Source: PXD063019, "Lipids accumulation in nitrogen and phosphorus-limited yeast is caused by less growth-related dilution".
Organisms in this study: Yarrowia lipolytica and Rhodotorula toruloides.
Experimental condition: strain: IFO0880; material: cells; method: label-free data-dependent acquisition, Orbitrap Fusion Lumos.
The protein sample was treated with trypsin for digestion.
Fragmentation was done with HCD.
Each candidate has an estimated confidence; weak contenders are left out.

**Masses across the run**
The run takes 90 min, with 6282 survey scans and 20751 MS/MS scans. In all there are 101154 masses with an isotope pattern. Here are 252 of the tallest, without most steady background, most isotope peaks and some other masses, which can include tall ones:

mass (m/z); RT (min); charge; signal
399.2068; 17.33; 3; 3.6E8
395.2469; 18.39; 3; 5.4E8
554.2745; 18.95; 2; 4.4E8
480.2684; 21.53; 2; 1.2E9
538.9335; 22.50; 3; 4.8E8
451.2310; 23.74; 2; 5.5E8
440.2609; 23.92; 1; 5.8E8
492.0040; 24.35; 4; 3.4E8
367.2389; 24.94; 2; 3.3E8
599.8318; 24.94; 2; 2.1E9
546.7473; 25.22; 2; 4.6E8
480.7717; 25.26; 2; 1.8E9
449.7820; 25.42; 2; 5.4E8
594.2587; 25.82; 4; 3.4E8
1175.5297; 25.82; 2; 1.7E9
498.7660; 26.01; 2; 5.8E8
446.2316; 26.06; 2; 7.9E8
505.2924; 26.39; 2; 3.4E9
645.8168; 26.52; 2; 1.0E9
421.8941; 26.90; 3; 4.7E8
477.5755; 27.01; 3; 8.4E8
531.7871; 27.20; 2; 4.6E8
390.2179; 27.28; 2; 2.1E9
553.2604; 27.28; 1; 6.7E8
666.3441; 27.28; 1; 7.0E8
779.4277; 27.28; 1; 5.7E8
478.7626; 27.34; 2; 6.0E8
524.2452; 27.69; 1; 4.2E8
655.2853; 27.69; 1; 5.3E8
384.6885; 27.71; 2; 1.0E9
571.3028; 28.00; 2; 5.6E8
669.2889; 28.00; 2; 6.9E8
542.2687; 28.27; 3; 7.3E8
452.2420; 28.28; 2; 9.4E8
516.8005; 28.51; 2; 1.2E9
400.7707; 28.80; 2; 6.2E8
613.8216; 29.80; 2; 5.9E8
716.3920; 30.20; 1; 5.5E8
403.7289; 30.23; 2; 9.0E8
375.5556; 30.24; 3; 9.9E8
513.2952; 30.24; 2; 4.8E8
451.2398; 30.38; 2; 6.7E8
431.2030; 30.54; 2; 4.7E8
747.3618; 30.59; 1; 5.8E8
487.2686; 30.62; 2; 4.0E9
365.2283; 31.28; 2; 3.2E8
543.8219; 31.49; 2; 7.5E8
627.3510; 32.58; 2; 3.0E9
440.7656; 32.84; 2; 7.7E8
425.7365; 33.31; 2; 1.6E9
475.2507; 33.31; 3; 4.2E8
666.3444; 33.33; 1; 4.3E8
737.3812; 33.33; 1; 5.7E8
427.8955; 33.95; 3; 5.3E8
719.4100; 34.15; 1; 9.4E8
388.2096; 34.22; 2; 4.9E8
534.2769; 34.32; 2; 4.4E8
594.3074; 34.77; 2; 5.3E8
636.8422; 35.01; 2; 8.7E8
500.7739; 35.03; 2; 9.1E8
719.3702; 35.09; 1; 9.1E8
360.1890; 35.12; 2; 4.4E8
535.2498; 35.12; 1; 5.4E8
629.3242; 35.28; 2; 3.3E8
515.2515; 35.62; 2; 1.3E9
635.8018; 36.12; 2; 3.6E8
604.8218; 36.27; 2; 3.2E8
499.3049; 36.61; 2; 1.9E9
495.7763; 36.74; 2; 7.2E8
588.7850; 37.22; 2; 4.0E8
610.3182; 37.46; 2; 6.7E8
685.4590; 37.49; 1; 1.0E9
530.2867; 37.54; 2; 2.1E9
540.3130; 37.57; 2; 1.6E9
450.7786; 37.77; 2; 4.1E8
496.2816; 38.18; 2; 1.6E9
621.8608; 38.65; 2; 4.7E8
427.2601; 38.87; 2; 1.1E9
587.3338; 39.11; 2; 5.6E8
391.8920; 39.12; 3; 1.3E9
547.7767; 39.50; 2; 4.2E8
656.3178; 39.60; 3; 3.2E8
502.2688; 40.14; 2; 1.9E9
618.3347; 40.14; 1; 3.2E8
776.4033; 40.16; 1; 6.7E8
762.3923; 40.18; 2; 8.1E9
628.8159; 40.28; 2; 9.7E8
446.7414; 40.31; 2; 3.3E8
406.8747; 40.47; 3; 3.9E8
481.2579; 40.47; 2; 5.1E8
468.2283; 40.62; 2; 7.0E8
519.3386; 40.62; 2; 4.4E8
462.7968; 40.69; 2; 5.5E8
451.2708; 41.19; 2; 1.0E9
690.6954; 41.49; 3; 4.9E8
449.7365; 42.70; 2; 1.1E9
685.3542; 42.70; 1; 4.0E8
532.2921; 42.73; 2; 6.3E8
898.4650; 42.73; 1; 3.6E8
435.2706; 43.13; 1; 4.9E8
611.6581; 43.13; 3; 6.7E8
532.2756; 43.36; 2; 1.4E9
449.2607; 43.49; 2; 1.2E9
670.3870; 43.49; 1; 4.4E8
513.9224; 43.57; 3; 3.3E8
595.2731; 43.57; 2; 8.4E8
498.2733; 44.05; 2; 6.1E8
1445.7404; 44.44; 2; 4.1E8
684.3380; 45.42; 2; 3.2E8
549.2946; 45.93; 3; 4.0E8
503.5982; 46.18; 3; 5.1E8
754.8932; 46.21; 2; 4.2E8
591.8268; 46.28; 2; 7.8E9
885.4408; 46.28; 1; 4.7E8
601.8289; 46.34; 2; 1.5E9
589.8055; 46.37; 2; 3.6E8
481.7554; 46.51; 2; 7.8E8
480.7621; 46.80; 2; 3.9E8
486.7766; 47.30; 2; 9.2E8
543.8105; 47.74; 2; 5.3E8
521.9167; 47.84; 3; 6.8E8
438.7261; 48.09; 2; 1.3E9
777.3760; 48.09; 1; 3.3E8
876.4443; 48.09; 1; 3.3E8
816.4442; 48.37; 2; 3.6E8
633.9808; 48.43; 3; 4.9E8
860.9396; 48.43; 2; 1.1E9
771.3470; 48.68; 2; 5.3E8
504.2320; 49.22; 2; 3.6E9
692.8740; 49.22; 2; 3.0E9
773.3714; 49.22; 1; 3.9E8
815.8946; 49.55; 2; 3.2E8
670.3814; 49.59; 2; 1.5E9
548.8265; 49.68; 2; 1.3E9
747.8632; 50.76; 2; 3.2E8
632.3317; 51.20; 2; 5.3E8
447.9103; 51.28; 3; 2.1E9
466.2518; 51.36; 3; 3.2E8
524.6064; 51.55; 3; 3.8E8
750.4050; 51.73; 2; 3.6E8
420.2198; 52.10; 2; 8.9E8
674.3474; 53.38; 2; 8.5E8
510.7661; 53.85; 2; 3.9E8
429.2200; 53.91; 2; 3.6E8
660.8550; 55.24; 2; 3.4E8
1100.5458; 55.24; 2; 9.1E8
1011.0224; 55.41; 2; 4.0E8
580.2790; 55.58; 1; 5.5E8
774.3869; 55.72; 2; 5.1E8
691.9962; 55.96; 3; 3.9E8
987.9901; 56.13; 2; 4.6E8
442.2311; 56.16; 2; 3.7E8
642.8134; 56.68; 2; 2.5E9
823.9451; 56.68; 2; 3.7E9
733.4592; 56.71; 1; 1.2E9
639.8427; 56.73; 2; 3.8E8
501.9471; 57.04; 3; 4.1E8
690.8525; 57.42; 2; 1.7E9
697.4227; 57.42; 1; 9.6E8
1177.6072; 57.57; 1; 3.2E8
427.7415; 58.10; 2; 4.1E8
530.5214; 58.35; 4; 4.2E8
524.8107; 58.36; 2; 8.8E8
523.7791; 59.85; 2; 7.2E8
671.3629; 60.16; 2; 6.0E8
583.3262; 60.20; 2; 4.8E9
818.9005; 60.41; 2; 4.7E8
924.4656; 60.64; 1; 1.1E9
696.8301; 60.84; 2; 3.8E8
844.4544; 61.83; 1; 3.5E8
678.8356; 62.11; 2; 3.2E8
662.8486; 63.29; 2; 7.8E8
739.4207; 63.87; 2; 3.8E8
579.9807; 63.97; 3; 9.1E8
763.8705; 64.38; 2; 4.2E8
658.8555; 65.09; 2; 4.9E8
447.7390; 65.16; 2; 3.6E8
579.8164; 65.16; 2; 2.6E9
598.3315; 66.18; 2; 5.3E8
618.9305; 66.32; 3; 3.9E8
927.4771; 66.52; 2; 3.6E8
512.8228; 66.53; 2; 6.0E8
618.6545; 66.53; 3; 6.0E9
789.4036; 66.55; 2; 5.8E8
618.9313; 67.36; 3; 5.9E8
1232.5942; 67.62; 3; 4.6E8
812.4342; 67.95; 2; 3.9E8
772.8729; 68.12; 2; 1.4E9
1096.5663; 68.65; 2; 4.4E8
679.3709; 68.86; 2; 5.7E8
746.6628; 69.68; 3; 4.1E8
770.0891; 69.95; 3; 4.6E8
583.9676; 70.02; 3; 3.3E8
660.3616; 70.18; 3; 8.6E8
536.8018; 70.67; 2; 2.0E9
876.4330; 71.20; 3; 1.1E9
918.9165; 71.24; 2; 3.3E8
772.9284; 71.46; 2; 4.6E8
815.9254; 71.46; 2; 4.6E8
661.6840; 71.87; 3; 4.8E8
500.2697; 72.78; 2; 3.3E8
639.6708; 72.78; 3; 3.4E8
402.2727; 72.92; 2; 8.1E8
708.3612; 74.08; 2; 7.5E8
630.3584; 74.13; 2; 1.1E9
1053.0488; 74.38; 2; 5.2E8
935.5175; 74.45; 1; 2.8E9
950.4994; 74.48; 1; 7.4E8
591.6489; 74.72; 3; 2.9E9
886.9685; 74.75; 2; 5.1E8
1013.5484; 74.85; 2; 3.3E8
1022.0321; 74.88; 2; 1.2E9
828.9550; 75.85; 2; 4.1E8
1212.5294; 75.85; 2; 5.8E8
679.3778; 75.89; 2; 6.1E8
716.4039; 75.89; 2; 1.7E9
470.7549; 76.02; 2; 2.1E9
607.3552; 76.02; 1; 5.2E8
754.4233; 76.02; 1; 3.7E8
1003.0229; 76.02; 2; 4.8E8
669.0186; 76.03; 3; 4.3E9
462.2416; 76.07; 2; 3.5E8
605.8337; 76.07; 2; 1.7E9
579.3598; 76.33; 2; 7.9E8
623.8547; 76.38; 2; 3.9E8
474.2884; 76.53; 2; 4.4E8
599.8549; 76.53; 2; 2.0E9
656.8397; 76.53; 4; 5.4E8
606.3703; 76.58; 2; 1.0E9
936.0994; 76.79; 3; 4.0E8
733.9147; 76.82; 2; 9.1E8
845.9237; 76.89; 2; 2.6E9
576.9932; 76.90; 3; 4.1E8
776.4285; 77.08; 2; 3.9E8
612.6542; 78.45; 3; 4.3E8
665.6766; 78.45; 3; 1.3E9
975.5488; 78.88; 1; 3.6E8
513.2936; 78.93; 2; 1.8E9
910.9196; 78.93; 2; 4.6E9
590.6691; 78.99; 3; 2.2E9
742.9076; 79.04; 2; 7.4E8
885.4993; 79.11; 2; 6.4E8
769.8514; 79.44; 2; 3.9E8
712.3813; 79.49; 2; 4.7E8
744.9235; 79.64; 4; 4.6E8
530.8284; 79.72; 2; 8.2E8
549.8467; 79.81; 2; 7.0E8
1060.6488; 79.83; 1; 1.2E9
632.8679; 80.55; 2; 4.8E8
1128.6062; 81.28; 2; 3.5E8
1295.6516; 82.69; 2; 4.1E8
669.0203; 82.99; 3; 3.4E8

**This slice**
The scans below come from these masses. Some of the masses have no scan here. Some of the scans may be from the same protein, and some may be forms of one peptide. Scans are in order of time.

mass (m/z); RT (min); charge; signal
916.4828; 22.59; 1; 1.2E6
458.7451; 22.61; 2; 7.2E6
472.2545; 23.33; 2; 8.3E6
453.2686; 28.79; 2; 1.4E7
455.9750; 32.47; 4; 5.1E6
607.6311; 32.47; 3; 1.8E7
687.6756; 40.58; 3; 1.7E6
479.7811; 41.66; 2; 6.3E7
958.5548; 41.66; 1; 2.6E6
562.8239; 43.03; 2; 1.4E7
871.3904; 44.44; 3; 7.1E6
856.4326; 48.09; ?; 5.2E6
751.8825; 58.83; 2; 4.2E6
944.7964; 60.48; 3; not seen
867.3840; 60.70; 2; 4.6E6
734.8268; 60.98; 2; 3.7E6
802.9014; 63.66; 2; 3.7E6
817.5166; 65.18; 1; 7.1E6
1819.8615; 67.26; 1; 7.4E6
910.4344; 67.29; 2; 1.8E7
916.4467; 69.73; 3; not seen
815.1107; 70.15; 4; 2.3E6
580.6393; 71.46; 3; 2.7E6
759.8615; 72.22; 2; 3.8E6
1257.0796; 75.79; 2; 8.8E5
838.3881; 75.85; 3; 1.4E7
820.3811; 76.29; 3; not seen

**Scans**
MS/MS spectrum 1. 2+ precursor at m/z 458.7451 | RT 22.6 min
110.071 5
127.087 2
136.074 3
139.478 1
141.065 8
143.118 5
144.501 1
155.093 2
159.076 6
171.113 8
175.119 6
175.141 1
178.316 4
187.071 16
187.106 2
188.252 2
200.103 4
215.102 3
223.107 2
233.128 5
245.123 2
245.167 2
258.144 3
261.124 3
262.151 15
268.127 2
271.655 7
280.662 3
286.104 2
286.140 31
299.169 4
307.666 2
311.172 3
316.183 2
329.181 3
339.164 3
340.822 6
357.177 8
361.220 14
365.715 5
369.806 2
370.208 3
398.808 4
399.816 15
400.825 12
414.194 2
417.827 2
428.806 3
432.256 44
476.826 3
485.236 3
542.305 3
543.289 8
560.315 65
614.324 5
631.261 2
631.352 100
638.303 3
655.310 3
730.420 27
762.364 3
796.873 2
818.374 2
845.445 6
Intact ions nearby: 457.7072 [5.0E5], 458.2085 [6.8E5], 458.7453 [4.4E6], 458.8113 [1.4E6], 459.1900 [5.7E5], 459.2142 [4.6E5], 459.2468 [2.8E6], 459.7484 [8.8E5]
Best match: ADVAQAVSR, probability 0.99
Protein: BY PROTMAP: gi|472581772|gb|EMS19487.1| nuclear transcription factor Y, gamma [Rhodosporidium toruloides NP11] gi|647402508|emb|CDR48741.1| RHTO0S20e00364g1_1 [Rhodosporidium toruloides] (FGENESH: predicted gene_15.12, A0A0K3CQY2)
Peak annotations:
* 175.119 = y1+ +R
* 262.151 = y2+ +S
* 361.220 = y3+ +V
* 432.256 = y4+ +A
* 560.315 = y5+ +Q
* 280.662 = y5++
* 631.352 = y6+ +A
* 316.183 = y6++
* 730.420 = y7+ +V
* 365.715 = y7++
* 845.445 = y8+ +D
* 187.071 = b2+ +AD
* 286.140 = b3+ +V
* 357.177 = b4+ +A
* 485.236 = b5+ +Q
* 245.123 = y2-NH3+
* 542.305 = y5-H2O+
* 543.289 = y5-NH3+
* 271.655 = y5-H2O++
* 614.324 = y6-NH3+
* 307.666 = y6-NH3++
* 268.127 = b3-H2O+
* 339.164 = b4-H2O+
* 159.076 = a2+
* 258.144 = a3+
* 329.181 = a4+
* 143.118 = int(VA-CO)
* 171.113 = int(VA)
* 187.106 = int(VS)
* 200.103 = int(AQ)
* 215.102 = int(DV)
* 299.169 = int(VAQ)
* 370.208 = int(VAQA)

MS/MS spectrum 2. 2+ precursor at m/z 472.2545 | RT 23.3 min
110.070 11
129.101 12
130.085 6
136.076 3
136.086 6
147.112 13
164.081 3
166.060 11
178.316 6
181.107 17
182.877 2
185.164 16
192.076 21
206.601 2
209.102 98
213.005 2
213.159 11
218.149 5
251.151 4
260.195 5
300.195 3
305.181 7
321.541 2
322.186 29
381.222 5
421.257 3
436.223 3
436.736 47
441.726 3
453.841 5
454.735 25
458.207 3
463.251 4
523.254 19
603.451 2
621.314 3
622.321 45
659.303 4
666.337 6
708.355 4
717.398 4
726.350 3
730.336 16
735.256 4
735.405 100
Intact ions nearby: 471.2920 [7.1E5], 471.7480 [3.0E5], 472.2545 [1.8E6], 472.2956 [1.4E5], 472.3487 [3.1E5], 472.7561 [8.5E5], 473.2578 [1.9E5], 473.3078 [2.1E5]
Best match: AHLVSMSAK, probability 0.99
Protein: BY PROTMAP: gi|472581772|gb|EMS19487.1| nuclear transcription factor Y, gamma [Rhodosporidium toruloides NP11] gi|647402508|emb|CDR48741.1| RHTO0S20e00364g1_1 [Rhodosporidium toruloides] (FGENESH: predicted gene_15.12, A0A0K3CQY2)
Peak annotations:
* 147.112 = y1+ +K
* 218.149 = y2+ +A
* 305.181 = y3+ +S
* 436.223 = y4+ +M
* 523.254 = y5+ +S
* 622.321 = y6+ +V
* 735.405 = y7+ +L
* 436.736 = y8++ +H
* 209.102 = b2+ +AH
* 322.186 = b3+ +L
* 421.257 = b4+ +V
* 726.350 = b7+ +SMS
* 129.101 = y1-H2O+
* 130.085 = y1-NH3+
* 717.398 = y7-H2O+
* 621.314 = b6-H2O+
* 708.355 = b7-H2O+
* 181.107 = a2+
* 463.251 = precursor-H2O++
* 185.164 = int(LV-CO)
* 213.159 = int(LV)
* 251.151 = int(HL)
* 110.070 = immonium H

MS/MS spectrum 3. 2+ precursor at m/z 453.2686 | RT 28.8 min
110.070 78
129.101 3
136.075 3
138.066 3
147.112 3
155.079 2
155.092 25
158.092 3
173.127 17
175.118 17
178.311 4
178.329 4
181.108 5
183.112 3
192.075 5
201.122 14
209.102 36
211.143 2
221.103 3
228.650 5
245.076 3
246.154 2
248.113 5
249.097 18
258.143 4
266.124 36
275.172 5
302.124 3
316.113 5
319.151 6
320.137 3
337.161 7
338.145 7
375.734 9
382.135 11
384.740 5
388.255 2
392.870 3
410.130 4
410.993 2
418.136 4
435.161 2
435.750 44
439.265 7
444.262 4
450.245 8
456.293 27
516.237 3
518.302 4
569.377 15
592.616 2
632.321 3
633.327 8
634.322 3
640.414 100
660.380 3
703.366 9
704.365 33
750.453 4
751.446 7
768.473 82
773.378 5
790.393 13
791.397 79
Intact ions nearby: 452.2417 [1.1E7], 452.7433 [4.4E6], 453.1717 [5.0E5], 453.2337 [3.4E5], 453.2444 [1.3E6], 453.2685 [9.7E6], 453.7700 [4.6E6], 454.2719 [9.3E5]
Best match: HQALPLAR, probability 0.99
Protein: BY PROTMAP: gi|472581772|gb|EMS19487.1| nuclear transcription factor Y, gamma [Rhodosporidium toruloides NP11] gi|647402508|emb|CDR48741.1| RHTO0S20e00364g1_1 [Rhodosporidium toruloides] (FGENESH: predicted gene_15.12, A0A0K3CQY2)
Peak annotations:
* 175.118 = y1+ +R
* 246.154 = y2+ +A
* 456.293 = y4+ +PL
* 228.650 = y4++
* 569.377 = y5+ +L
* 640.414 = y6+ +A
* 768.473 = y7+ +Q
* 384.740 = y7++
* 266.124 = b2+ +HQ
* 337.161 = b3+ +A
* 450.245 = b4+ +L
* 660.380 = b6+ +PL
* 158.092 = y1-NH3+
* 439.265 = y4-NH3+
* 751.446 = y7-NH3+
* 248.113 = b2-H2O+
* 249.097 = b2-NH3+
* 319.151 = b3-H2O+
* 320.137 = b3-NH3+
* 444.262 = precursor-H2O++
* 211.143 = int(LP)
* 110.070 = immonium H

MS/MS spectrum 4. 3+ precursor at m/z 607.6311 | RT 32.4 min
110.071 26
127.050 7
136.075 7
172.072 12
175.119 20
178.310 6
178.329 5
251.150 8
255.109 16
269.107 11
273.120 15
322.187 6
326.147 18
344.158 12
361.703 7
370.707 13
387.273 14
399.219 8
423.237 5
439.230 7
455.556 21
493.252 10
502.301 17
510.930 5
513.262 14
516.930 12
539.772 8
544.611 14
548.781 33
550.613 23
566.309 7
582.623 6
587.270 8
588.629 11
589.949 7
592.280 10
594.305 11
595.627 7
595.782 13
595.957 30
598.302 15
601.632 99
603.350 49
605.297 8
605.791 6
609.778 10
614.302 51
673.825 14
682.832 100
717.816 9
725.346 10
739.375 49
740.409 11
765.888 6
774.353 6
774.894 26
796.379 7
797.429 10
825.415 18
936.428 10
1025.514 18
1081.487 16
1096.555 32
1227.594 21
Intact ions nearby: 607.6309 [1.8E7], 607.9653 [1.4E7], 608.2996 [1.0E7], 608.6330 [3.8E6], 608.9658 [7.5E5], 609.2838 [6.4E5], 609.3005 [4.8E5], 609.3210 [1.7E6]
Best match: GNTALHMAGGNGHTDIVR, probability 0.99
Protein: RHTO0S21e01398g1_1 (RHTO0S_21e01398g, A0A061BFY9)
Peak annotations:
* 175.119 = y1+ +R
* 387.273 = y3+ +IV
* 502.301 = y4+ +D
* 603.350 = y5+ +T
* 740.409 = y6+ +H
* 370.707 = y6++
* 797.429 = y7+ +G
* 399.219 = y7++
* 1025.514 = y10+ +GGN
* 513.262 = y10++
* 1096.555 = y11+ +A
* 548.781 = y11++
* 1227.594 = y12+ +M
* 614.302 = y12++
* 682.832 = y13++ +H
* 739.375 = y14++ +L
* 774.894 = y15++ +A
* 516.930 = y15+++
* 825.415 = y16++ +T
* 550.613 = y16+++
* 588.629 = y17+++ +N
* 172.072 = b2+ +GN
* 273.120 = b3+ +T
* 344.158 = b4+ +A
* 594.305 = b6+ +LH
* 725.346 = b7+ +M
* 796.379 = b8+ +A
* 1081.487 = b12+
* 609.778 = b13++ +H
* 717.816 = b15++ +TD
* 774.353 = b16++ +I
* 361.703 = y6-H2O++
* 539.772 = y11-H2O++
* 605.297 = y12-H2O++
* 605.791 = y12-NH3++
* 673.825 = y13-H2O++
* 765.888 = y15-H2O++
* 255.109 = b3-H2O+
* 326.147 = b4-H2O+
* 439.230 = b5-H2O+
* 566.309 = a6+
* 601.632 = precursor-H2O+++
* 251.150 = int(LH)
* 269.107 = int(HM)
* 322.187 = int(ALH)
* 423.237 = int(TALH)
* 110.071 = immonium H

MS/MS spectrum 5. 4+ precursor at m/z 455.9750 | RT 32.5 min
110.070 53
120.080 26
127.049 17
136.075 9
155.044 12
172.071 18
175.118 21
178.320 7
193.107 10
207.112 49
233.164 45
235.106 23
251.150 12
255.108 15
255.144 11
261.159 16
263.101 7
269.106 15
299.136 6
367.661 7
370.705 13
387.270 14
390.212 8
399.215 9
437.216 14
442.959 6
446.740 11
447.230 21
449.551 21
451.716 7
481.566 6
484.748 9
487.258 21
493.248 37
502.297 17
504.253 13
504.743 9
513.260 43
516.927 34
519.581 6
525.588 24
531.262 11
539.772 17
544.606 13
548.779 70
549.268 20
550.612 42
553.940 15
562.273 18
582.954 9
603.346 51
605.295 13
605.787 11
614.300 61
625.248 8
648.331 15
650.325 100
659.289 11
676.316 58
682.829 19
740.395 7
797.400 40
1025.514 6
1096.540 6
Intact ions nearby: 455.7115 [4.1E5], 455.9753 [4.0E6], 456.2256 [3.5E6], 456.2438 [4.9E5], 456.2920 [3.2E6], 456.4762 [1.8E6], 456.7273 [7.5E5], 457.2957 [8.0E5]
Same neutral mass as scan 4, in a different charge state and at about the same time. Shared peaks include that scan's y10+, y10++, y11+, y11++, y12++, y13++, y15+++ and y16+++.
Best match: GNTALHMAGGNGHTDIVR, probability 0.99
Protein: RHTO0S21e01398g1_1 (RHTO0S_21e01398g, A0A061BFY9)
Peak annotations:
* 175.118 = y1+ +R
* 387.270 = y3+ +IV
* 502.297 = y4+ +D
* 603.346 = y5+ +T
* 740.395 = y6+ +H
* 370.705 = y6++
* 399.215 = y7++ +G
* 484.748 = y9++ +GN
* 1025.514 = y10+ +G
* 513.260 = y10++
* 1096.540 = y11+ +A
* 548.779 = y11++
* 614.300 = y12++ +M
* 682.829 = y13++ +H
* 493.248 = y14+++ +L
* 516.927 = y15+++ +A
* 550.612 = y16+++ +T
* 172.071 = b2+ +GN
* 390.212 = y7-H2O++
* 447.230 = y8-H2O++
* 504.253 = y10-H2O++
* 504.743 = y10-NH3++
* 539.772 = y11-H2O++
* 605.295 = y12-H2O++
* 605.787 = y12-NH3++
* 155.044 = b2-NH3+
* 255.108 = b3-H2O+
* 451.716 = precursor-NH3++++
* 251.150 = int(LH)
* 269.106 = int(HM)
* 110.070 = immonium H

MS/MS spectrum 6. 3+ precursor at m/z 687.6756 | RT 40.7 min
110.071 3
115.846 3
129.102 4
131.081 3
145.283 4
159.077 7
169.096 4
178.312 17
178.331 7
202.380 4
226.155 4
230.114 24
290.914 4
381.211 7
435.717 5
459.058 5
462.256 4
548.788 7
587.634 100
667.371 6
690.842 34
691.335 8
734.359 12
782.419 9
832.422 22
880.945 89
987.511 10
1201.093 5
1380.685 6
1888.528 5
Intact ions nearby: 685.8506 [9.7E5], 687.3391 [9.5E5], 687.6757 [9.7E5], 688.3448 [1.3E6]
Best match: SAAAPPVSPPTSAGPSSHGMVR, probability 0.90
Protein: TEA/ATTS domain family-domain containing protein (AAT19DRAFT_15472, A0A2T0A7D1)
Peak annotations:
* 462.256 = y4+
* 435.717 = y8++
* 1380.685 = y14+
* 690.842 = y14++
* 734.359 = y15++ +S
* 832.422 = y17++ +PV
* 880.945 = y18++ +P
* 987.511 = y21++ +AAA
* 159.077 = b2+ +SA
* 230.114 = b3+ +A
* 131.081 = a2+
* 169.096 = int(AP)
* 110.071 = immonium H

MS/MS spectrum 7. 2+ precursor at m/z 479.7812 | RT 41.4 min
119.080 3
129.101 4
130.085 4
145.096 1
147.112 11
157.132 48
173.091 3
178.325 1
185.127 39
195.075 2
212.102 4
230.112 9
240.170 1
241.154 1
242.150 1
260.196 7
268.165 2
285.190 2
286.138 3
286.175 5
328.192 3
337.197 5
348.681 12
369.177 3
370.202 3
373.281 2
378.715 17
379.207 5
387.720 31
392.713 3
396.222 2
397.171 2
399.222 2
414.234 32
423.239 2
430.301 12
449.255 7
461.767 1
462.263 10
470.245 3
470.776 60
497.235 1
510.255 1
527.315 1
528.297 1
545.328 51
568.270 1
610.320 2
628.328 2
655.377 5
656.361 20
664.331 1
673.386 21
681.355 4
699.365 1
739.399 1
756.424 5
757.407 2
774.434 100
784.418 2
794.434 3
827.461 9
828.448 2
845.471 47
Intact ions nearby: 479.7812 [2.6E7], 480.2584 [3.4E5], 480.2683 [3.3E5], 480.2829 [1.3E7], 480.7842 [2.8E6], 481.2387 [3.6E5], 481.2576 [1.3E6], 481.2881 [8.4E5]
Best match: LATQDGLLK, probability 0.99
Protein: 40S ribosomal protein S21 (FGENESH: predicted gene_6.340, A0A061ASF9)
Peak annotations:
* 147.112 = y1+ +K
* 260.196 = y2+ +L
* 373.281 = y3+ +L
* 430.301 = y4+ +G
* 545.328 = y5+ +D
* 673.386 = y6+ +Q
* 337.197 = y6++
* 774.434 = y7+ +T
* 387.720 = y7++
* 845.471 = y8+ +A
* 423.239 = y8++
* 185.127 = b2+ +LA
* 286.175 = b3+ +T
* 414.234 = b4+ +Q
* 699.365 = b7+ +DGL
* 129.101 = y1-H2O+
* 130.085 = y1-NH3+
* 527.315 = y5-H2O+
* 528.297 = y5-NH3+
* 655.377 = y6-H2O+
* 656.361 = y6-NH3+
* 328.192 = y6-H2O++
* 756.424 = y7-H2O+
* 757.407 = y7-NH3+
* 378.715 = y7-H2O++
* 379.207 = y7-NH3++
* 827.461 = y8-H2O+
* 828.448 = y8-NH3+
* 268.165 = b3-H2O+
* 396.222 = b4-H2O+
* 568.270 = b6-H2O+
* 681.355 = b7-H2O+
* 794.434 = b8-H2O+
* 157.132 = a2+
* 470.776 = precursor-H2O++
* 145.096 = int(AT-CO)
* 173.091 = int(AT)
* 212.102 = int(TQ-H2O)
* 230.112 = int(TQ)
* 286.138 = int(DGL)
* 399.222 = int(DGLL)

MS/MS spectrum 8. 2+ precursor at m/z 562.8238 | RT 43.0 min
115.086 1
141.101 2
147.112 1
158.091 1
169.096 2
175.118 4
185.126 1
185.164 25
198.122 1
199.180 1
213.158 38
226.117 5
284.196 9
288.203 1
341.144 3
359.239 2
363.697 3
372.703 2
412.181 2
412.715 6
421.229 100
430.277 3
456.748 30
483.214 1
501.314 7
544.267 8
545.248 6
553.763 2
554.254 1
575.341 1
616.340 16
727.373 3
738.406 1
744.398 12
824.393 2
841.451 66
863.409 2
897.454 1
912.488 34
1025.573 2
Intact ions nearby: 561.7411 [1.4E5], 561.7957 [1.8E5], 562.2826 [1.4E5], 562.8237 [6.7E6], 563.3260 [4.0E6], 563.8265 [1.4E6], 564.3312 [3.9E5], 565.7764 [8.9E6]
Best match: VLAPQDAAAIR, probability 0.99
Protein: 1-phosphatidylinositol 4-kinase (AAT19DRAFT_9782, A0A2T0A0X7)
Peak annotations:
* 175.118 = y1+ +R
* 288.203 = y2+ +I
* 359.239 = y3+ +A
* 430.277 = y4+ +A
* 501.314 = y5+ +A
* 616.340 = y6+ +D
* 744.398 = y7+ +Q
* 372.703 = y7++
* 841.451 = y8+ +P
* 421.229 = y8++
* 912.488 = y9+ +A
* 456.748 = y9++
* 1025.573 = y10+ +L
* 213.158 = b2+ +VL
* 284.196 = b3+ +A
* 158.091 = y1-NH3+
* 727.373 = y7-NH3+
* 363.697 = y7-H2O++
* 412.715 = y8-NH3++
* 185.164 = a2+
* 141.101 = int(AP-CO)
* 169.096 = int(AP)
* 185.126 = int(LA)
* 198.122 = int(PQ-CO)
* 226.117 = int(PQ)
* 341.144 = int(PQD)
* 412.181 = int(APQD)
* 554.254 = int(PQDAAA)

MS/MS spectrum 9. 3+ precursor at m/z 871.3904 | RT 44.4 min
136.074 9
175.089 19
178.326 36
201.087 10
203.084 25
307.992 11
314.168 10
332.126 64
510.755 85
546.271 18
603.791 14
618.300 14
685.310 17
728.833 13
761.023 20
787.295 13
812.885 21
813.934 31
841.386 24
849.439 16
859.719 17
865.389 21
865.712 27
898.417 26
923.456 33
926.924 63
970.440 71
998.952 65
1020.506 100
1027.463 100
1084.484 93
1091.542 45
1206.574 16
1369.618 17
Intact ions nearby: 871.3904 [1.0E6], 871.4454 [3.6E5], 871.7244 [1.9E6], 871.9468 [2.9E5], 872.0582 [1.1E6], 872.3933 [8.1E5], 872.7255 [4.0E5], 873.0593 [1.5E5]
Best match: MAELNGGSGGGGPASYDAPPHAGMSAPR, probability 0.99
Protein: ATP-dependent RNA helicase (FGENESH: predicted gene_13.221, A0A0K3CPZ5)
Peak annotations:
* 618.300 = y6+
* 923.456 = y9+ +PHA
* 1020.506 = y10+ +P
* 510.755 = y10++
* 1091.542 = y11+ +A
* 546.271 = y11++
* 1206.574 = y12+ +D
* 603.791 = y12++
* 1369.618 = y13+ +Y
* 685.310 = y13++
* 728.833 = y14++ +S
* 812.885 = y16++ +PA
* 841.386 = y17++ +G
* 898.417 = y19++ +GG
* 926.924 = y20++ +G
* 970.440 = y21++ +S
* 998.952 = y22++ +G
* 1027.463 = y23++ +G
* 1084.484 = y24++ +N
* 761.023 = y25+++ +L
* 203.084 = b2+ +MA
* 332.126 = b3+ +E
* 175.089 = a2+
* 865.389 = precursor-H2O+++
* 865.712 = precursor-NH3+++
* 201.087 = int(AE)
* 136.074 = immonium Y

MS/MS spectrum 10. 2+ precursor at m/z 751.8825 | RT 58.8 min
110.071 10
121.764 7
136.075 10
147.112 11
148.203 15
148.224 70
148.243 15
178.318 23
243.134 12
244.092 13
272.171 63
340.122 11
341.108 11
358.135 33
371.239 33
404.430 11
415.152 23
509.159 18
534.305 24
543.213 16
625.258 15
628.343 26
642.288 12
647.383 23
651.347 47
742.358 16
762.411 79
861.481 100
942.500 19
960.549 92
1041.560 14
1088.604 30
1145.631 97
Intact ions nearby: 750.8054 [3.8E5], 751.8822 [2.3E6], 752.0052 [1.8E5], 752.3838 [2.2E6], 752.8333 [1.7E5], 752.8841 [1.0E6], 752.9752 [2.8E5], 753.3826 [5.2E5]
Best match: NDQGQVVDLYVPR, probability 0.99
Protein: 40S ribosomal protein S21 (FGENESH: predicted gene_6.340, A0A061ASF9)
Peak annotations:
* 272.171 = y2+ +PR
* 371.239 = y3+ +V
* 534.305 = y4+ +Y
* 647.383 = y5+ +L
* 762.411 = y6+ +D
* 861.481 = y7+ +V
* 960.549 = y8+ +V
* 1088.604 = y9+ +Q
* 1145.631 = y10+ +G
* 358.135 = b3+ +NDQ
* 415.152 = b4+ +G
* 543.213 = b5+ +Q
* 642.288 = b6+ +V
* 628.343 = y11-H2O++
* 340.122 = b3-H2O+
* 341.108 = b3-NH3+
* 625.258 = b6-NH3+
* 244.092 = int(DQ)
* 136.075 = immonium Y

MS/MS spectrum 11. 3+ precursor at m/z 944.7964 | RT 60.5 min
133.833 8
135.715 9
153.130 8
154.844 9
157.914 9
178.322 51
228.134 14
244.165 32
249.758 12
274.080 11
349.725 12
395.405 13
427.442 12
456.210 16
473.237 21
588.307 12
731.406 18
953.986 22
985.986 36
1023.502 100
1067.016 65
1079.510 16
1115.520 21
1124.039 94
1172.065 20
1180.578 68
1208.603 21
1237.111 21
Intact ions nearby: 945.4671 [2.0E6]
Best match: SASNLLNSPSSTSQHLSGTTMPGYGLPK, probability 0.90
Protein: 1-phosphatidylinositol 4-kinase (AAT19DRAFT_9782, A0A2T0A0X7)
Peak annotations:
* 244.165 = y2+ +PK
* 731.406 = y7+
* 1208.603 = y12+
* 1023.502 = y20++
* 1067.016 = y21++ +S
* 1124.039 = y22++ +N
* 1180.578 = y23++ +L
* 1237.111 = y24++ +L
* 473.237 = b5+
* 985.986 = b20++
* 1115.520 = y22-NH3++
* 1172.065 = y23-NH3++
* 456.210 = b5-NH3+
* 228.134 = int(NL)

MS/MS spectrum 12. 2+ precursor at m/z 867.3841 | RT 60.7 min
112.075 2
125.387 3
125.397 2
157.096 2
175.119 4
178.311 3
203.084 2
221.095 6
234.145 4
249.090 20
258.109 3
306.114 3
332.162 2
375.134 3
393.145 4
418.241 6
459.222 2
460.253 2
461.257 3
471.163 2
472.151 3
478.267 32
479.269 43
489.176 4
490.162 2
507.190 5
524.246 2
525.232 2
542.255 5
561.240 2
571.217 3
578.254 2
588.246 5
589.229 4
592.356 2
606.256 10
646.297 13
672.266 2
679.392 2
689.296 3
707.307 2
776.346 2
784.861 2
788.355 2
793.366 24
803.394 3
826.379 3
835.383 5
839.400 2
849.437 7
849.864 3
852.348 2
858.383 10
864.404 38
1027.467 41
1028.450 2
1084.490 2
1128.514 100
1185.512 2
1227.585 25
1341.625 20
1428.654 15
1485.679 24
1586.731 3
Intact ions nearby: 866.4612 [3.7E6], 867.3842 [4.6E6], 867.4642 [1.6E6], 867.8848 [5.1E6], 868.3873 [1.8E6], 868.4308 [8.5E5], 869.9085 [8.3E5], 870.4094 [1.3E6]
Best match: M(ox)TGSNVTYAFC(nem)GSVR, probability 0.99
Protein: 40S ribosomal protein S21 (FGENESH: predicted gene_6.340, A0A061ASF9)
Peak annotations:
* 175.119 = y1+ +R
* 418.241 = y4+ +GSV
* 646.297 = y5+ +C(nem)
* 793.366 = y6+ +F
* 864.404 = y7+ +A
* 1027.467 = y8+ +Y
* 1128.514 = y9+ +T
* 1227.585 = y10+ +V
* 1341.625 = y11+ +N
* 1428.654 = y12+ +S
* 1485.679 = y13+ +G
* 1586.731 = y14+ +T
* 249.090 = b2+ +M(ox)T
* 306.114 = b3+ +G
* 393.145 = b4+ +S
* 507.190 = b5+ +N
* 606.256 = b6+ +V
* 707.307 = b7+ +T
* 776.346 = y6-NH3+
* 784.861 = y14-H2O++
* 375.134 = b4-H2O+
* 489.176 = b5-H2O+
* 490.162 = b5-NH3+
* 542.255 = b6-CH4SO+
* 588.246 = b6-H2O+
* 589.229 = b6-NH3+
* 689.296 = b7-H2O+
* 221.095 = a2+
* 835.383 = precursor-CH4SO++
* 858.383 = precursor-H2O++

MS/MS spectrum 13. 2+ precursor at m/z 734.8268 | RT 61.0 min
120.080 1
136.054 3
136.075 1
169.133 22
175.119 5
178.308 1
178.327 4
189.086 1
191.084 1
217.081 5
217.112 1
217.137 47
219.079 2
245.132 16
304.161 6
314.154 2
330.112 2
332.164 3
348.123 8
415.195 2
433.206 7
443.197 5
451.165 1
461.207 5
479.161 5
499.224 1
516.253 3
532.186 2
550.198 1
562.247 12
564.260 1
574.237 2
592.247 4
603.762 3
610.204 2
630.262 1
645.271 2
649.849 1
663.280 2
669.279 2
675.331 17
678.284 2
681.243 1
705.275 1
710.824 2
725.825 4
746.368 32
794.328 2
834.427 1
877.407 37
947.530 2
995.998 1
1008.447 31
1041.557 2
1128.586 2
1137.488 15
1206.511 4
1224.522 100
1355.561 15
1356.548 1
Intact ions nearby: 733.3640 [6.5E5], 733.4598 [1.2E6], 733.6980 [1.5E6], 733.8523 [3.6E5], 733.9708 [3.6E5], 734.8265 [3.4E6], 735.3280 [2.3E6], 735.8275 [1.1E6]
Best match: IMSEMMALEEER, probability 0.99
Protein: 1-phosphatidylinositol 4-kinase (AAT19DRAFT_9782, A0A2T0A0X7)
Peak annotations:
* 175.119 = y1+ +R
* 304.161 = y2+ +E
* 433.206 = y3+ +E
* 562.247 = y4+ +E
* 675.331 = y5+ +L
* 746.368 = y6+ +A
* 877.407 = y7+ +M
* 1008.447 = y8+ +M
* 1137.488 = y9+ +E
* 1224.522 = y10+ +S
* 1355.561 = y11+ +M
* 678.284 = y11++
* 245.132 = b2+ +IM
* 332.164 = b3+ +S
* 461.207 = b4+ +E
* 592.247 = b5+ +M
* 794.328 = b7+ +MA
* 415.195 = y3-H2O+
* 1206.511 = y10-H2O+
* 603.762 = y10-H2O++
* 669.279 = y11-H2O++
* 314.154 = b3-H2O+
* 443.197 = b4-H2O+
* 574.237 = b5-H2O+
* 705.275 = b6-H2O+
* 217.137 = a2+
* 725.825 = precursor-H2O++
* 189.086 = int(SE-CO)
* 191.084 = int(MS-CO)
* 217.081 = int(SE)
* 219.079 = int(MS)
* 330.112 = int(MSE-H2O)
* 348.123 = int(MSE)
* 479.161 = int(MSEM)

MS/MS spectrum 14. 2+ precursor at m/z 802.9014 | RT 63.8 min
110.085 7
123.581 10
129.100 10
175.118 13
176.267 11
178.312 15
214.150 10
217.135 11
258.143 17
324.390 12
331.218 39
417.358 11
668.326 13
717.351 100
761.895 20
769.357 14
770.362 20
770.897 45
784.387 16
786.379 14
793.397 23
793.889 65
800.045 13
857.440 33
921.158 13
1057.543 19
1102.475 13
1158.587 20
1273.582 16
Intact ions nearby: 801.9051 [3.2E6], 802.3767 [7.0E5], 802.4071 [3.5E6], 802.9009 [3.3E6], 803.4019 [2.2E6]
Best match: unidentified

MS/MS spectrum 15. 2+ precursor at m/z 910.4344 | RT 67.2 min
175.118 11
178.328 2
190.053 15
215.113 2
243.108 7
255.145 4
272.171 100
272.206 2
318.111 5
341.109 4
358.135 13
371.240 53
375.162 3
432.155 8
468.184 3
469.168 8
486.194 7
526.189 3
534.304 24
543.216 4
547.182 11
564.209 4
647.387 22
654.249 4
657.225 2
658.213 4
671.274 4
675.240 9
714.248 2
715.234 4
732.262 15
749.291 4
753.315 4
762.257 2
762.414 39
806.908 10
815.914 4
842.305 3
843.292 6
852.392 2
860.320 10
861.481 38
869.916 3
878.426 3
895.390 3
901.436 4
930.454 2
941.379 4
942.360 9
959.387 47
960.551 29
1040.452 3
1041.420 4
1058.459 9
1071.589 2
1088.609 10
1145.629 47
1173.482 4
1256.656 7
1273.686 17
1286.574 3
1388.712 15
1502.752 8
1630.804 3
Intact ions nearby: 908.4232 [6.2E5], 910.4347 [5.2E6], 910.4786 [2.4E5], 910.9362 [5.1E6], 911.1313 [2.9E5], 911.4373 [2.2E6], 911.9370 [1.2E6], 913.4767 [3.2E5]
Relative to scan 10, the neutral mass is about 317.10 Da heavier. The peaks in common include that scan's y3+, y4+, y5+, y6+, y7+, y8+, y9+ and y10+. Shifted by that mass: scan 10's b3+ to 675.240 (b5+ here), b4+ to 732.262 (b6+ here), b5+ to 860.320 (b7+ here), b6+ to 959.387 (b8+ here).
Best match: (ac)-M(ox)QNDQGQVVDLYVPR, probability 0.99
Protein: 40S ribosomal protein S21 (FGENESH: predicted gene_6.340, A0A061ASF9)
Peak annotations:
* 175.118 = y1+ +R
* 272.171 = y2+ +P
* 371.240 = y3+ +V
* 534.304 = y4+ +Y
* 647.387 = y5+ +L
* 762.414 = y6+ +D
* 861.481 = y7+ +V
* 960.551 = y8+ +V
* 1088.609 = y9+ +Q
* 1145.629 = y10+ +G
* 1273.686 = y11+ +Q
* 1388.712 = y12+ +D
* 1502.752 = y13+ +N
* 1630.804 = y14+ +Q
* 815.914 = y14++
* 190.053 = b1+ +(ac)-M(ox)
* 318.111 = b2+ +Q
* 432.155 = b3+ +N
* 547.182 = b4+ +D
* 675.240 = b5+ +Q
* 732.262 = b6+ +G
* 860.320 = b7+ +Q
* 959.387 = b8+ +V
* 1058.459 = b9+ +V
* 1173.482 = b10+ +D
* 1286.574 = b11+ +L
* 255.145 = y2-NH3+
* 1071.589 = y9-NH3+
* 1256.656 = y11-NH3+
* 806.908 = y14-H2O++
* 657.225 = b5-H2O+
* 658.213 = b5-NH3+
* 714.248 = b6-H2O+
* 715.234 = b6-NH3+
* 842.305 = b7-H2O+
* 843.292 = b7-NH3+
* 895.390 = b8-CH4SO+
* 941.379 = b8-H2O+
* 942.360 = b8-NH3+
* 1040.452 = b9-H2O+
* 1041.420 = b9-NH3+
* 901.436 = precursor-H2O++
* 215.113 = int(QN-CO)
* 243.108 = int(QN)
* 358.135 = int(QND)
* 486.194 = int(QNDQ)

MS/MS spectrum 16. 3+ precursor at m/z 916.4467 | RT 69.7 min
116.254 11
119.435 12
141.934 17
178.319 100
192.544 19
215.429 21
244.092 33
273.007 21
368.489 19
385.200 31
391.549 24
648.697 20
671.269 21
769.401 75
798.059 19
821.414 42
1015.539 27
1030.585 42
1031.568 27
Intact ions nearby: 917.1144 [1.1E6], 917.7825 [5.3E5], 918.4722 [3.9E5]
Best match: unknown

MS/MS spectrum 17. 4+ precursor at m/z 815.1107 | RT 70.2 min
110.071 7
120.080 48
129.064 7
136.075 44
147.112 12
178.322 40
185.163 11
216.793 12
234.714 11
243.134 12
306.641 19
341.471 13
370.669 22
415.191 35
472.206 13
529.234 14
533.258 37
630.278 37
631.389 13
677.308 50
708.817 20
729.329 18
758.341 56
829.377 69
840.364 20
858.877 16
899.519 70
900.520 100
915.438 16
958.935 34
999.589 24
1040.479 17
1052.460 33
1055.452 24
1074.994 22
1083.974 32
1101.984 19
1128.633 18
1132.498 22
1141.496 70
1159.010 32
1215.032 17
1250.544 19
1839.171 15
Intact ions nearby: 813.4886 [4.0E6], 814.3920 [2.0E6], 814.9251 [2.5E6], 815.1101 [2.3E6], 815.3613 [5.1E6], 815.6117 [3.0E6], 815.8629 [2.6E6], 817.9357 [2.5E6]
Best match: RAEDGTQAFDSYSLYDHFVNTYGSPDSSK, probability 0.99
Protein: 1-phosphatidylinositol 4-kinase (AAT19DRAFT_9782, A0A2T0A0X7)
Peak annotations:
* 147.112 = y1+ +K
* 533.258 = y5+
* 677.308 = y7+ +GS
* 840.364 = y8+ +Y
* 1055.452 = y10+ +NT
* 858.877 = y15++
* 958.935 = y17++ +SL
* 1040.479 = y18++ +Y
* 1083.974 = y19++ +S
* 1141.496 = y20++ +D
* 1215.032 = y21++ +F
* 1250.544 = y22++ +A
* 472.206 = b4+
* 529.234 = b5+ +G
* 630.278 = b6+ +T
* 758.341 = b7+ +Q
* 829.377 = b8+ +A
* 415.191 = b8++
* 1052.460 = b18++
* 1101.984 = b19++ +V
* 1159.010 = b20++ +N
* 1074.994 = y19-H2O++
* 1132.498 = y20-H2O++
* 306.641 = b6-H2O++
* 370.669 = b7-H2O++
* 110.071 = immonium H
* 120.080 = immonium F
* 136.075 = immonium Y

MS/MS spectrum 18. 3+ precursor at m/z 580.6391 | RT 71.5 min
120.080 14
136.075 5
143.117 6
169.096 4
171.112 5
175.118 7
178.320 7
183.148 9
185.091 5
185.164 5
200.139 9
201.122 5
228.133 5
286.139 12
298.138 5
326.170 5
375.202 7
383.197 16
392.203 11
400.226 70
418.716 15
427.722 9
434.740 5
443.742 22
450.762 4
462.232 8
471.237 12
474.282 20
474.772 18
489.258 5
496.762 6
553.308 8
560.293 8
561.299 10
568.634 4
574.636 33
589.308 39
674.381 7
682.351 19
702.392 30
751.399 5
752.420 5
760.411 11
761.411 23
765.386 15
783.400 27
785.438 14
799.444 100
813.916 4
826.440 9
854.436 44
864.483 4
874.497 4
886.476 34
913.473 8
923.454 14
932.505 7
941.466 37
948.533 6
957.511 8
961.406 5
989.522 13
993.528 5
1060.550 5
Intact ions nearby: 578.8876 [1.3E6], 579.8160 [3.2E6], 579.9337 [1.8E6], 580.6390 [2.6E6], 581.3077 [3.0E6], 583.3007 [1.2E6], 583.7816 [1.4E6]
Best match: LARPDETASPLDWIR, probability 0.99
Protein: Lipoyl synthase, mitochondrial (FGENESH: predicted gene_5.304, A0A0K3CDC3)
Peak annotations:
* 175.118 = y1+ +R
* 474.282 = y3+ +WI
* 589.308 = y4+ +D
* 702.392 = y5+ +L
* 799.444 = y6+ +P
* 400.226 = y6++
* 886.476 = y7+ +S
* 443.742 = y7++
* 957.511 = y8+ +A
* 813.916 = y14++
* 553.308 = b5+
* 682.351 = b6+ +E
* 783.400 = b7+ +T
* 392.203 = b7++
* 854.436 = b8+ +A
* 427.722 = b8++
* 941.466 = b9+ +S
* 471.237 = b9++
* 434.740 = y7-H2O++
* 765.386 = b7-H2O+
* 383.197 = b7-H2O++
* 418.716 = b8-H2O++
* 923.454 = b9-H2O+
* 462.232 = b9-H2O++
* 826.440 = a8+
* 913.473 = a9+
* 574.636 = precursor-H2O+++
* 185.091 = int(SP)
* 326.170 = int(PLD)
Likely co-fragmented peptide: VADISLAAWGR, charge 2, m/z 579.82; its peaks: b2+ 171.112, b3+ 286.139, y4+ 489.258, y5+ 560.293, y7+ 760.411

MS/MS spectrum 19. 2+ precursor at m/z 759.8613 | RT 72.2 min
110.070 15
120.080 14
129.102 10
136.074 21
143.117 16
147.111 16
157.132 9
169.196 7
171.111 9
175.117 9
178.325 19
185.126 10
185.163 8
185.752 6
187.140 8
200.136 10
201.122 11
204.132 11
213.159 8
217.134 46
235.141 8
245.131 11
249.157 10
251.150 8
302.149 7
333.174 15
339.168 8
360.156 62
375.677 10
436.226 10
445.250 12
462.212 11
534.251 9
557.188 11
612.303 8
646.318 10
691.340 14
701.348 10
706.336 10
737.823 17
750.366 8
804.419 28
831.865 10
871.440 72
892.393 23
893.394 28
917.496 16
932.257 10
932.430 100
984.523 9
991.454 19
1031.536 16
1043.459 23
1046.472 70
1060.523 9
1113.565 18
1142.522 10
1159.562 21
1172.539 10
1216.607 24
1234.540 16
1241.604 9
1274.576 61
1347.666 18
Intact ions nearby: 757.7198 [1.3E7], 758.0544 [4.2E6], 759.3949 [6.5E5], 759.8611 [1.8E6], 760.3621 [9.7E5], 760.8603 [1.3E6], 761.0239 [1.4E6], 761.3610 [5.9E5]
Best match: MLDINPEMLEEGK, probability 0.99
Protein: 2-methoxy-6-polyprenyl-1,4-benzoquinol methylase, mitochondrial (FGENESH: predicted gene_12.131, A0A0K3CNQ2)
Peak annotations:
* 147.111 = y1+ +K
* 204.132 = y2+ +G
* 333.174 = y3+ +E
* 462.212 = y4+ +E
* 706.336 = y6+ +ML
* 932.430 = y8+ +PE
* 1046.472 = y9+ +N
* 1159.562 = y10+ +I
* 1274.576 = y11+ +D
* 245.131 = b2+ +ML
* 360.156 = b3+ +D
* 129.102 = y1-H2O+
* 1142.522 = y10-NH3+
* 217.134 = a2+

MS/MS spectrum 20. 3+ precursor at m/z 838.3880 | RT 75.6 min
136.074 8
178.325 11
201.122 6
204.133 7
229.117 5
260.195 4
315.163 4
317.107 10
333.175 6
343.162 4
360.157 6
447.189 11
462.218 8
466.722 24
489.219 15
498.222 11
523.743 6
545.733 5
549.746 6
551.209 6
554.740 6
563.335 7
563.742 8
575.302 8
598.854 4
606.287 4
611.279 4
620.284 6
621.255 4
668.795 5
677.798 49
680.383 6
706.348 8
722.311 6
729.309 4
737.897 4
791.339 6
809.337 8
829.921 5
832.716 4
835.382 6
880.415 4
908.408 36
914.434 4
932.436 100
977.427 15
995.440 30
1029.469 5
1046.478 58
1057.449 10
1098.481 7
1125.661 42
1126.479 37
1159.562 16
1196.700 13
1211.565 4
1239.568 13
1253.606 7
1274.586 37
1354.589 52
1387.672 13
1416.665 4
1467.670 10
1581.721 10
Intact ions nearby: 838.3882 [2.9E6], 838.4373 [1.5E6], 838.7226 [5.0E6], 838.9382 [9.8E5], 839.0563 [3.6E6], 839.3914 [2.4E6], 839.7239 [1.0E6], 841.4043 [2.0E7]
Against scan 19, the neutral mass is about 994.43 Da heavier. The peaks in common include scan 19's y2+, y3+, y4+, y6+, y8+, y9+, y10+ and y11+. Moved by the same mass: that scan's b2+ to 1239.568 (b11+ here), b3+ to 1354.589 (b12+ here).
Best match: YGDRETSVSMLDINPEMLEEGK, probability 0.99
Protein: 2-methoxy-6-polyprenyl-1,4-benzoquinol methylase, mitochondrial (FGENESH: predicted gene_12.131, A0A0K3CNQ2)
Peak annotations:
* 204.133 = y2+ +GK
* 333.175 = y3+ +E
* 462.218 = y4+ +E
* 575.302 = y5+ +L
* 706.348 = y6+ +M
* 835.382 = y7+ +E
* 932.436 = y8+ +P
* 466.722 = y8++
* 1046.478 = y9+ +N
* 523.743 = y9++
* 1159.562 = y10+ +I
* 1274.586 = y11+ +D
* 1387.672 = y12+ +L
* 621.255 = b5+
* 722.311 = b6+ +T
* 809.337 = b7+ +S
* 908.408 = b8+ +V
* 995.440 = b9+ +S
* 498.222 = b9++
* 1126.479 = b10+ +M
* 563.742 = b10++
* 1239.568 = b11+ +L
* 620.284 = b11++
* 1354.589 = b12+ +D
* 677.798 = b12++
* 1467.670 = b13+ +I
* 1581.721 = b14+ +N
* 315.163 = y3-H2O+
* 914.434 = y8-H2O+
* 977.427 = b9-H2O+
* 489.219 = b9-H2O++
* 554.740 = b10-H2O++
* 611.279 = b11-H2O++
* 668.795 = b12-H2O++
* 880.415 = a8+
* 1098.481 = a10+
* 1211.565 = a11+
* 832.716 = precursor-NH3+++
* 201.122 = int(LD-CO)
* 229.117 = int(LD)
* 343.162 = int(DIN)
* 360.157 = int(MLD)
* 447.189 = int(SMLD)
* 729.309 = int(PEMLEE)
* 136.074 = immonium Y

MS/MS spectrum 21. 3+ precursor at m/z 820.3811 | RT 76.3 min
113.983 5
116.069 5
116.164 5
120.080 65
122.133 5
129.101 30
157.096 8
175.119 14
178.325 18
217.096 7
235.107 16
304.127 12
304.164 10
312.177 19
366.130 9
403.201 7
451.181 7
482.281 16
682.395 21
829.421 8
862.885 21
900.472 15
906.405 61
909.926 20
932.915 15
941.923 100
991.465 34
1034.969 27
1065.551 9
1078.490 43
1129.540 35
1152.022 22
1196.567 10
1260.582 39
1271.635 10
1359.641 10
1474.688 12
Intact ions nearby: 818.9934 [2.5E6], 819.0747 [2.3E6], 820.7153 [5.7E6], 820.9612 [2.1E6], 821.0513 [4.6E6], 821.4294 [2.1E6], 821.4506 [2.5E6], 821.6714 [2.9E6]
Best match: GVFSSVASSYDVMNDAM(ox)SLGIHR, probability 0.99
Protein: 2-methoxy-6-polyprenyl-1,4-benzoquinol methylase, mitochondrial (FGENESH: predicted gene_12.131, A0A0K3CNQ2)
Peak annotations:
* 175.119 = y1+ +R
* 312.177 = y2+ +H
* 482.281 = y4+ +GI
* 682.395 = y6+ +SL
* 900.472 = y8+ +AM(ox)
* 1129.540 = y10+ +ND
* 1260.582 = y11+ +M
* 1359.641 = y12+ +V
* 1474.688 = y13+ +D
* 862.885 = y15++ +SY
* 906.405 = y16++ +S
* 941.923 = y17++ +A
* 991.465 = y18++ +V
* 1034.969 = y19++ +S
* 1078.490 = y20++ +S
* 1152.022 = y21++ +F
* 157.096 = b2+ +GV
* 304.164 = b3+ +F
* 909.926 = y17-CH4SO++
* 932.915 = y17-H2O++
* 129.101 = a2+
* 217.096 = int(FS-H2O)
* 235.107 = int(FS)
* 366.130 = int(SYD)
* 120.080 = immonium F

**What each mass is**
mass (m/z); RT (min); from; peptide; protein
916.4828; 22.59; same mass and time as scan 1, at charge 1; ADVAQAVSR; BY PROTMAP: gi|472581772|gb|EMS19487.1| nuclear transcription factor Y, gamma [Rhodosporidium toruloides NP11] gi|647402508|emb|CDR48741.1| RHTO0S20e00364g1_1 [Rhodosporidium toruloides] (A0A0K3CQY2)
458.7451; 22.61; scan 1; ADVAQAVSR; BY PROTMAP: gi|472581772|gb|EMS19487.1| nuclear transcription factor Y, gamma [Rhodosporidium toruloides NP11] gi|647402508|emb|CDR48741.1| RHTO0S20e00364g1_1 [Rhodosporidium toruloides] (A0A0K3CQY2)
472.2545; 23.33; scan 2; AHLVSMSAK; BY PROTMAP: gi|472581772|gb|EMS19487.1| nuclear transcription factor Y, gamma [Rhodosporidium toruloides NP11] gi|647402508|emb|CDR48741.1| RHTO0S20e00364g1_1 [Rhodosporidium toruloides] (A0A0K3CQY2)
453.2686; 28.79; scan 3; HQALPLAR; BY PROTMAP: gi|472581772|gb|EMS19487.1| nuclear transcription factor Y, gamma [Rhodosporidium toruloides NP11] gi|647402508|emb|CDR48741.1| RHTO0S20e00364g1_1 [Rhodosporidium toruloides] (A0A0K3CQY2)
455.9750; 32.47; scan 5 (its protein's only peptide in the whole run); GNTALHMAGGNGHTDIVR; RHTO0S21e01398g1_1 (A0A061BFY9) (rests on one peptide)
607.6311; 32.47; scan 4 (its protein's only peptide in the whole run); GNTALHMAGGNGHTDIVR; RHTO0S21e01398g1_1 (A0A061BFY9) (rests on one peptide)
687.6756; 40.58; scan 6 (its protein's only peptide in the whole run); SAAAPPVSPPTSAGPSSHGMVR; TEA/ATTS domain family-domain containing protein (A0A2T0A7D1) (rests on one peptide)
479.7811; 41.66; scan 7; LATQDGLLK; 40S ribosomal protein S21 (A0A061ASF9)
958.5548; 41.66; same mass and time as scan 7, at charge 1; LATQDGLLK; 40S ribosomal protein S21 (A0A061ASF9)
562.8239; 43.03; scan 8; VLAPQDAAAIR; 1-phosphatidylinositol 4-kinase (A0A2T0A0X7)
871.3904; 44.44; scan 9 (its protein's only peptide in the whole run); MAELNGGSGGGGPASYDAPPHAGMSAPR; ATP-dependent RNA helicase (A0A0K3CPZ5) (rests on one peptide)
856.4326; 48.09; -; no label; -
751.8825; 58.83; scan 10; NDQGQVVDLYVPR; 40S ribosomal protein S21 (A0A061ASF9)
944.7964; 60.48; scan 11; SASNLLNSPSSTSQHLSGTTMPGYGLPK; 1-phosphatidylinositol 4-kinase (A0A2T0A0X7)
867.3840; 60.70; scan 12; M(ox)TGSNVTYAFC(nem)GSVR; 40S ribosomal protein S21 (A0A061ASF9)
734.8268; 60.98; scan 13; IMSEMMALEEER; 1-phosphatidylinositol 4-kinase (A0A2T0A0X7)
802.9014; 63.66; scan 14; no label; -
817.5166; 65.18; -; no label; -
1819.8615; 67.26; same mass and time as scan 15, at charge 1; (ac)-M(ox)QNDQGQVVDLYVPR; 40S ribosomal protein S21 (A0A061ASF9)
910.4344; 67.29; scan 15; (ac)-M(ox)QNDQGQVVDLYVPR; 40S ribosomal protein S21 (A0A061ASF9)
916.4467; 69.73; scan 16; no label; -
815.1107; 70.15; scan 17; RAEDGTQAFDSYSLYDHFVNTYGSPDSSK; 1-phosphatidylinositol 4-kinase (A0A2T0A0X7)
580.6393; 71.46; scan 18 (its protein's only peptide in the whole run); LARPDETASPLDWIR; Lipoyl synthase, mitochondrial (A0A0K3CDC3) (rests on one peptide)
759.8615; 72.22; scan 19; MLDINPEMLEEGK; 2-methoxy-6-polyprenyl-1,4-benzoquinol methylase, mitochondrial (A0A0K3CNQ2)
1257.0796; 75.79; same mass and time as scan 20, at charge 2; YGDRETSVSMLDINPEMLEEGK; 2-methoxy-6-polyprenyl-1,4-benzoquinol methylase, mitochondrial (A0A0K3CNQ2)
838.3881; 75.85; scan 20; YGDRETSVSMLDINPEMLEEGK; 2-methoxy-6-polyprenyl-1,4-benzoquinol methylase, mitochondrial (A0A0K3CNQ2)
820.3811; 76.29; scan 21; GVFSSVASSYDVMNDAM(ox)SLGIHR; 2-methoxy-6-polyprenyl-1,4-benzoquinol methylase, mitochondrial (A0A0K3CNQ2)

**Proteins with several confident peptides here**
- Scans 1, 2 and 3: 3 peptides of BY PROTMAP: gi|472581772|gb|EMS19487.1| nuclear transcription factor Y, gamma [Rhodosporidium toruloides NP11] gi|647402508|emb|CDR48741.1| RHTO0S20e00364g1_1 [Rhodosporidium toruloides] (FGENESH: predicted gene_15.12, A0A0K3CQY2). These scans cover residues 61-68, 107-115 and 122-130 of its 307 residues.
- Scans 7, 10, 12 and 15: 4 peptides of 40S ribosomal protein S21 (FGENESH: predicted gene_6.340, A0A061ASF9). These scans cover residues 1-15, 45-59 and 71-79 of its 86 residues.
- Scans 8, 11, 13 and 17: 4 peptides of 1-phosphatidylinositol 4-kinase (AAT19DRAFT_9782, A0A2T0A0X7). These scans cover residues 373-400, 905-915, 918-929 and 1069-1097 of its 1270 residues.
- Scans 19, 20 and 21: 3 peptides of 2-methoxy-6-polyprenyl-1,4-benzoquinol methylase, mitochondrial (FGENESH: predicted gene_12.131, A0A0K3CNQ2). These scans cover residues 90-112 and 152-173 of its 325 residues.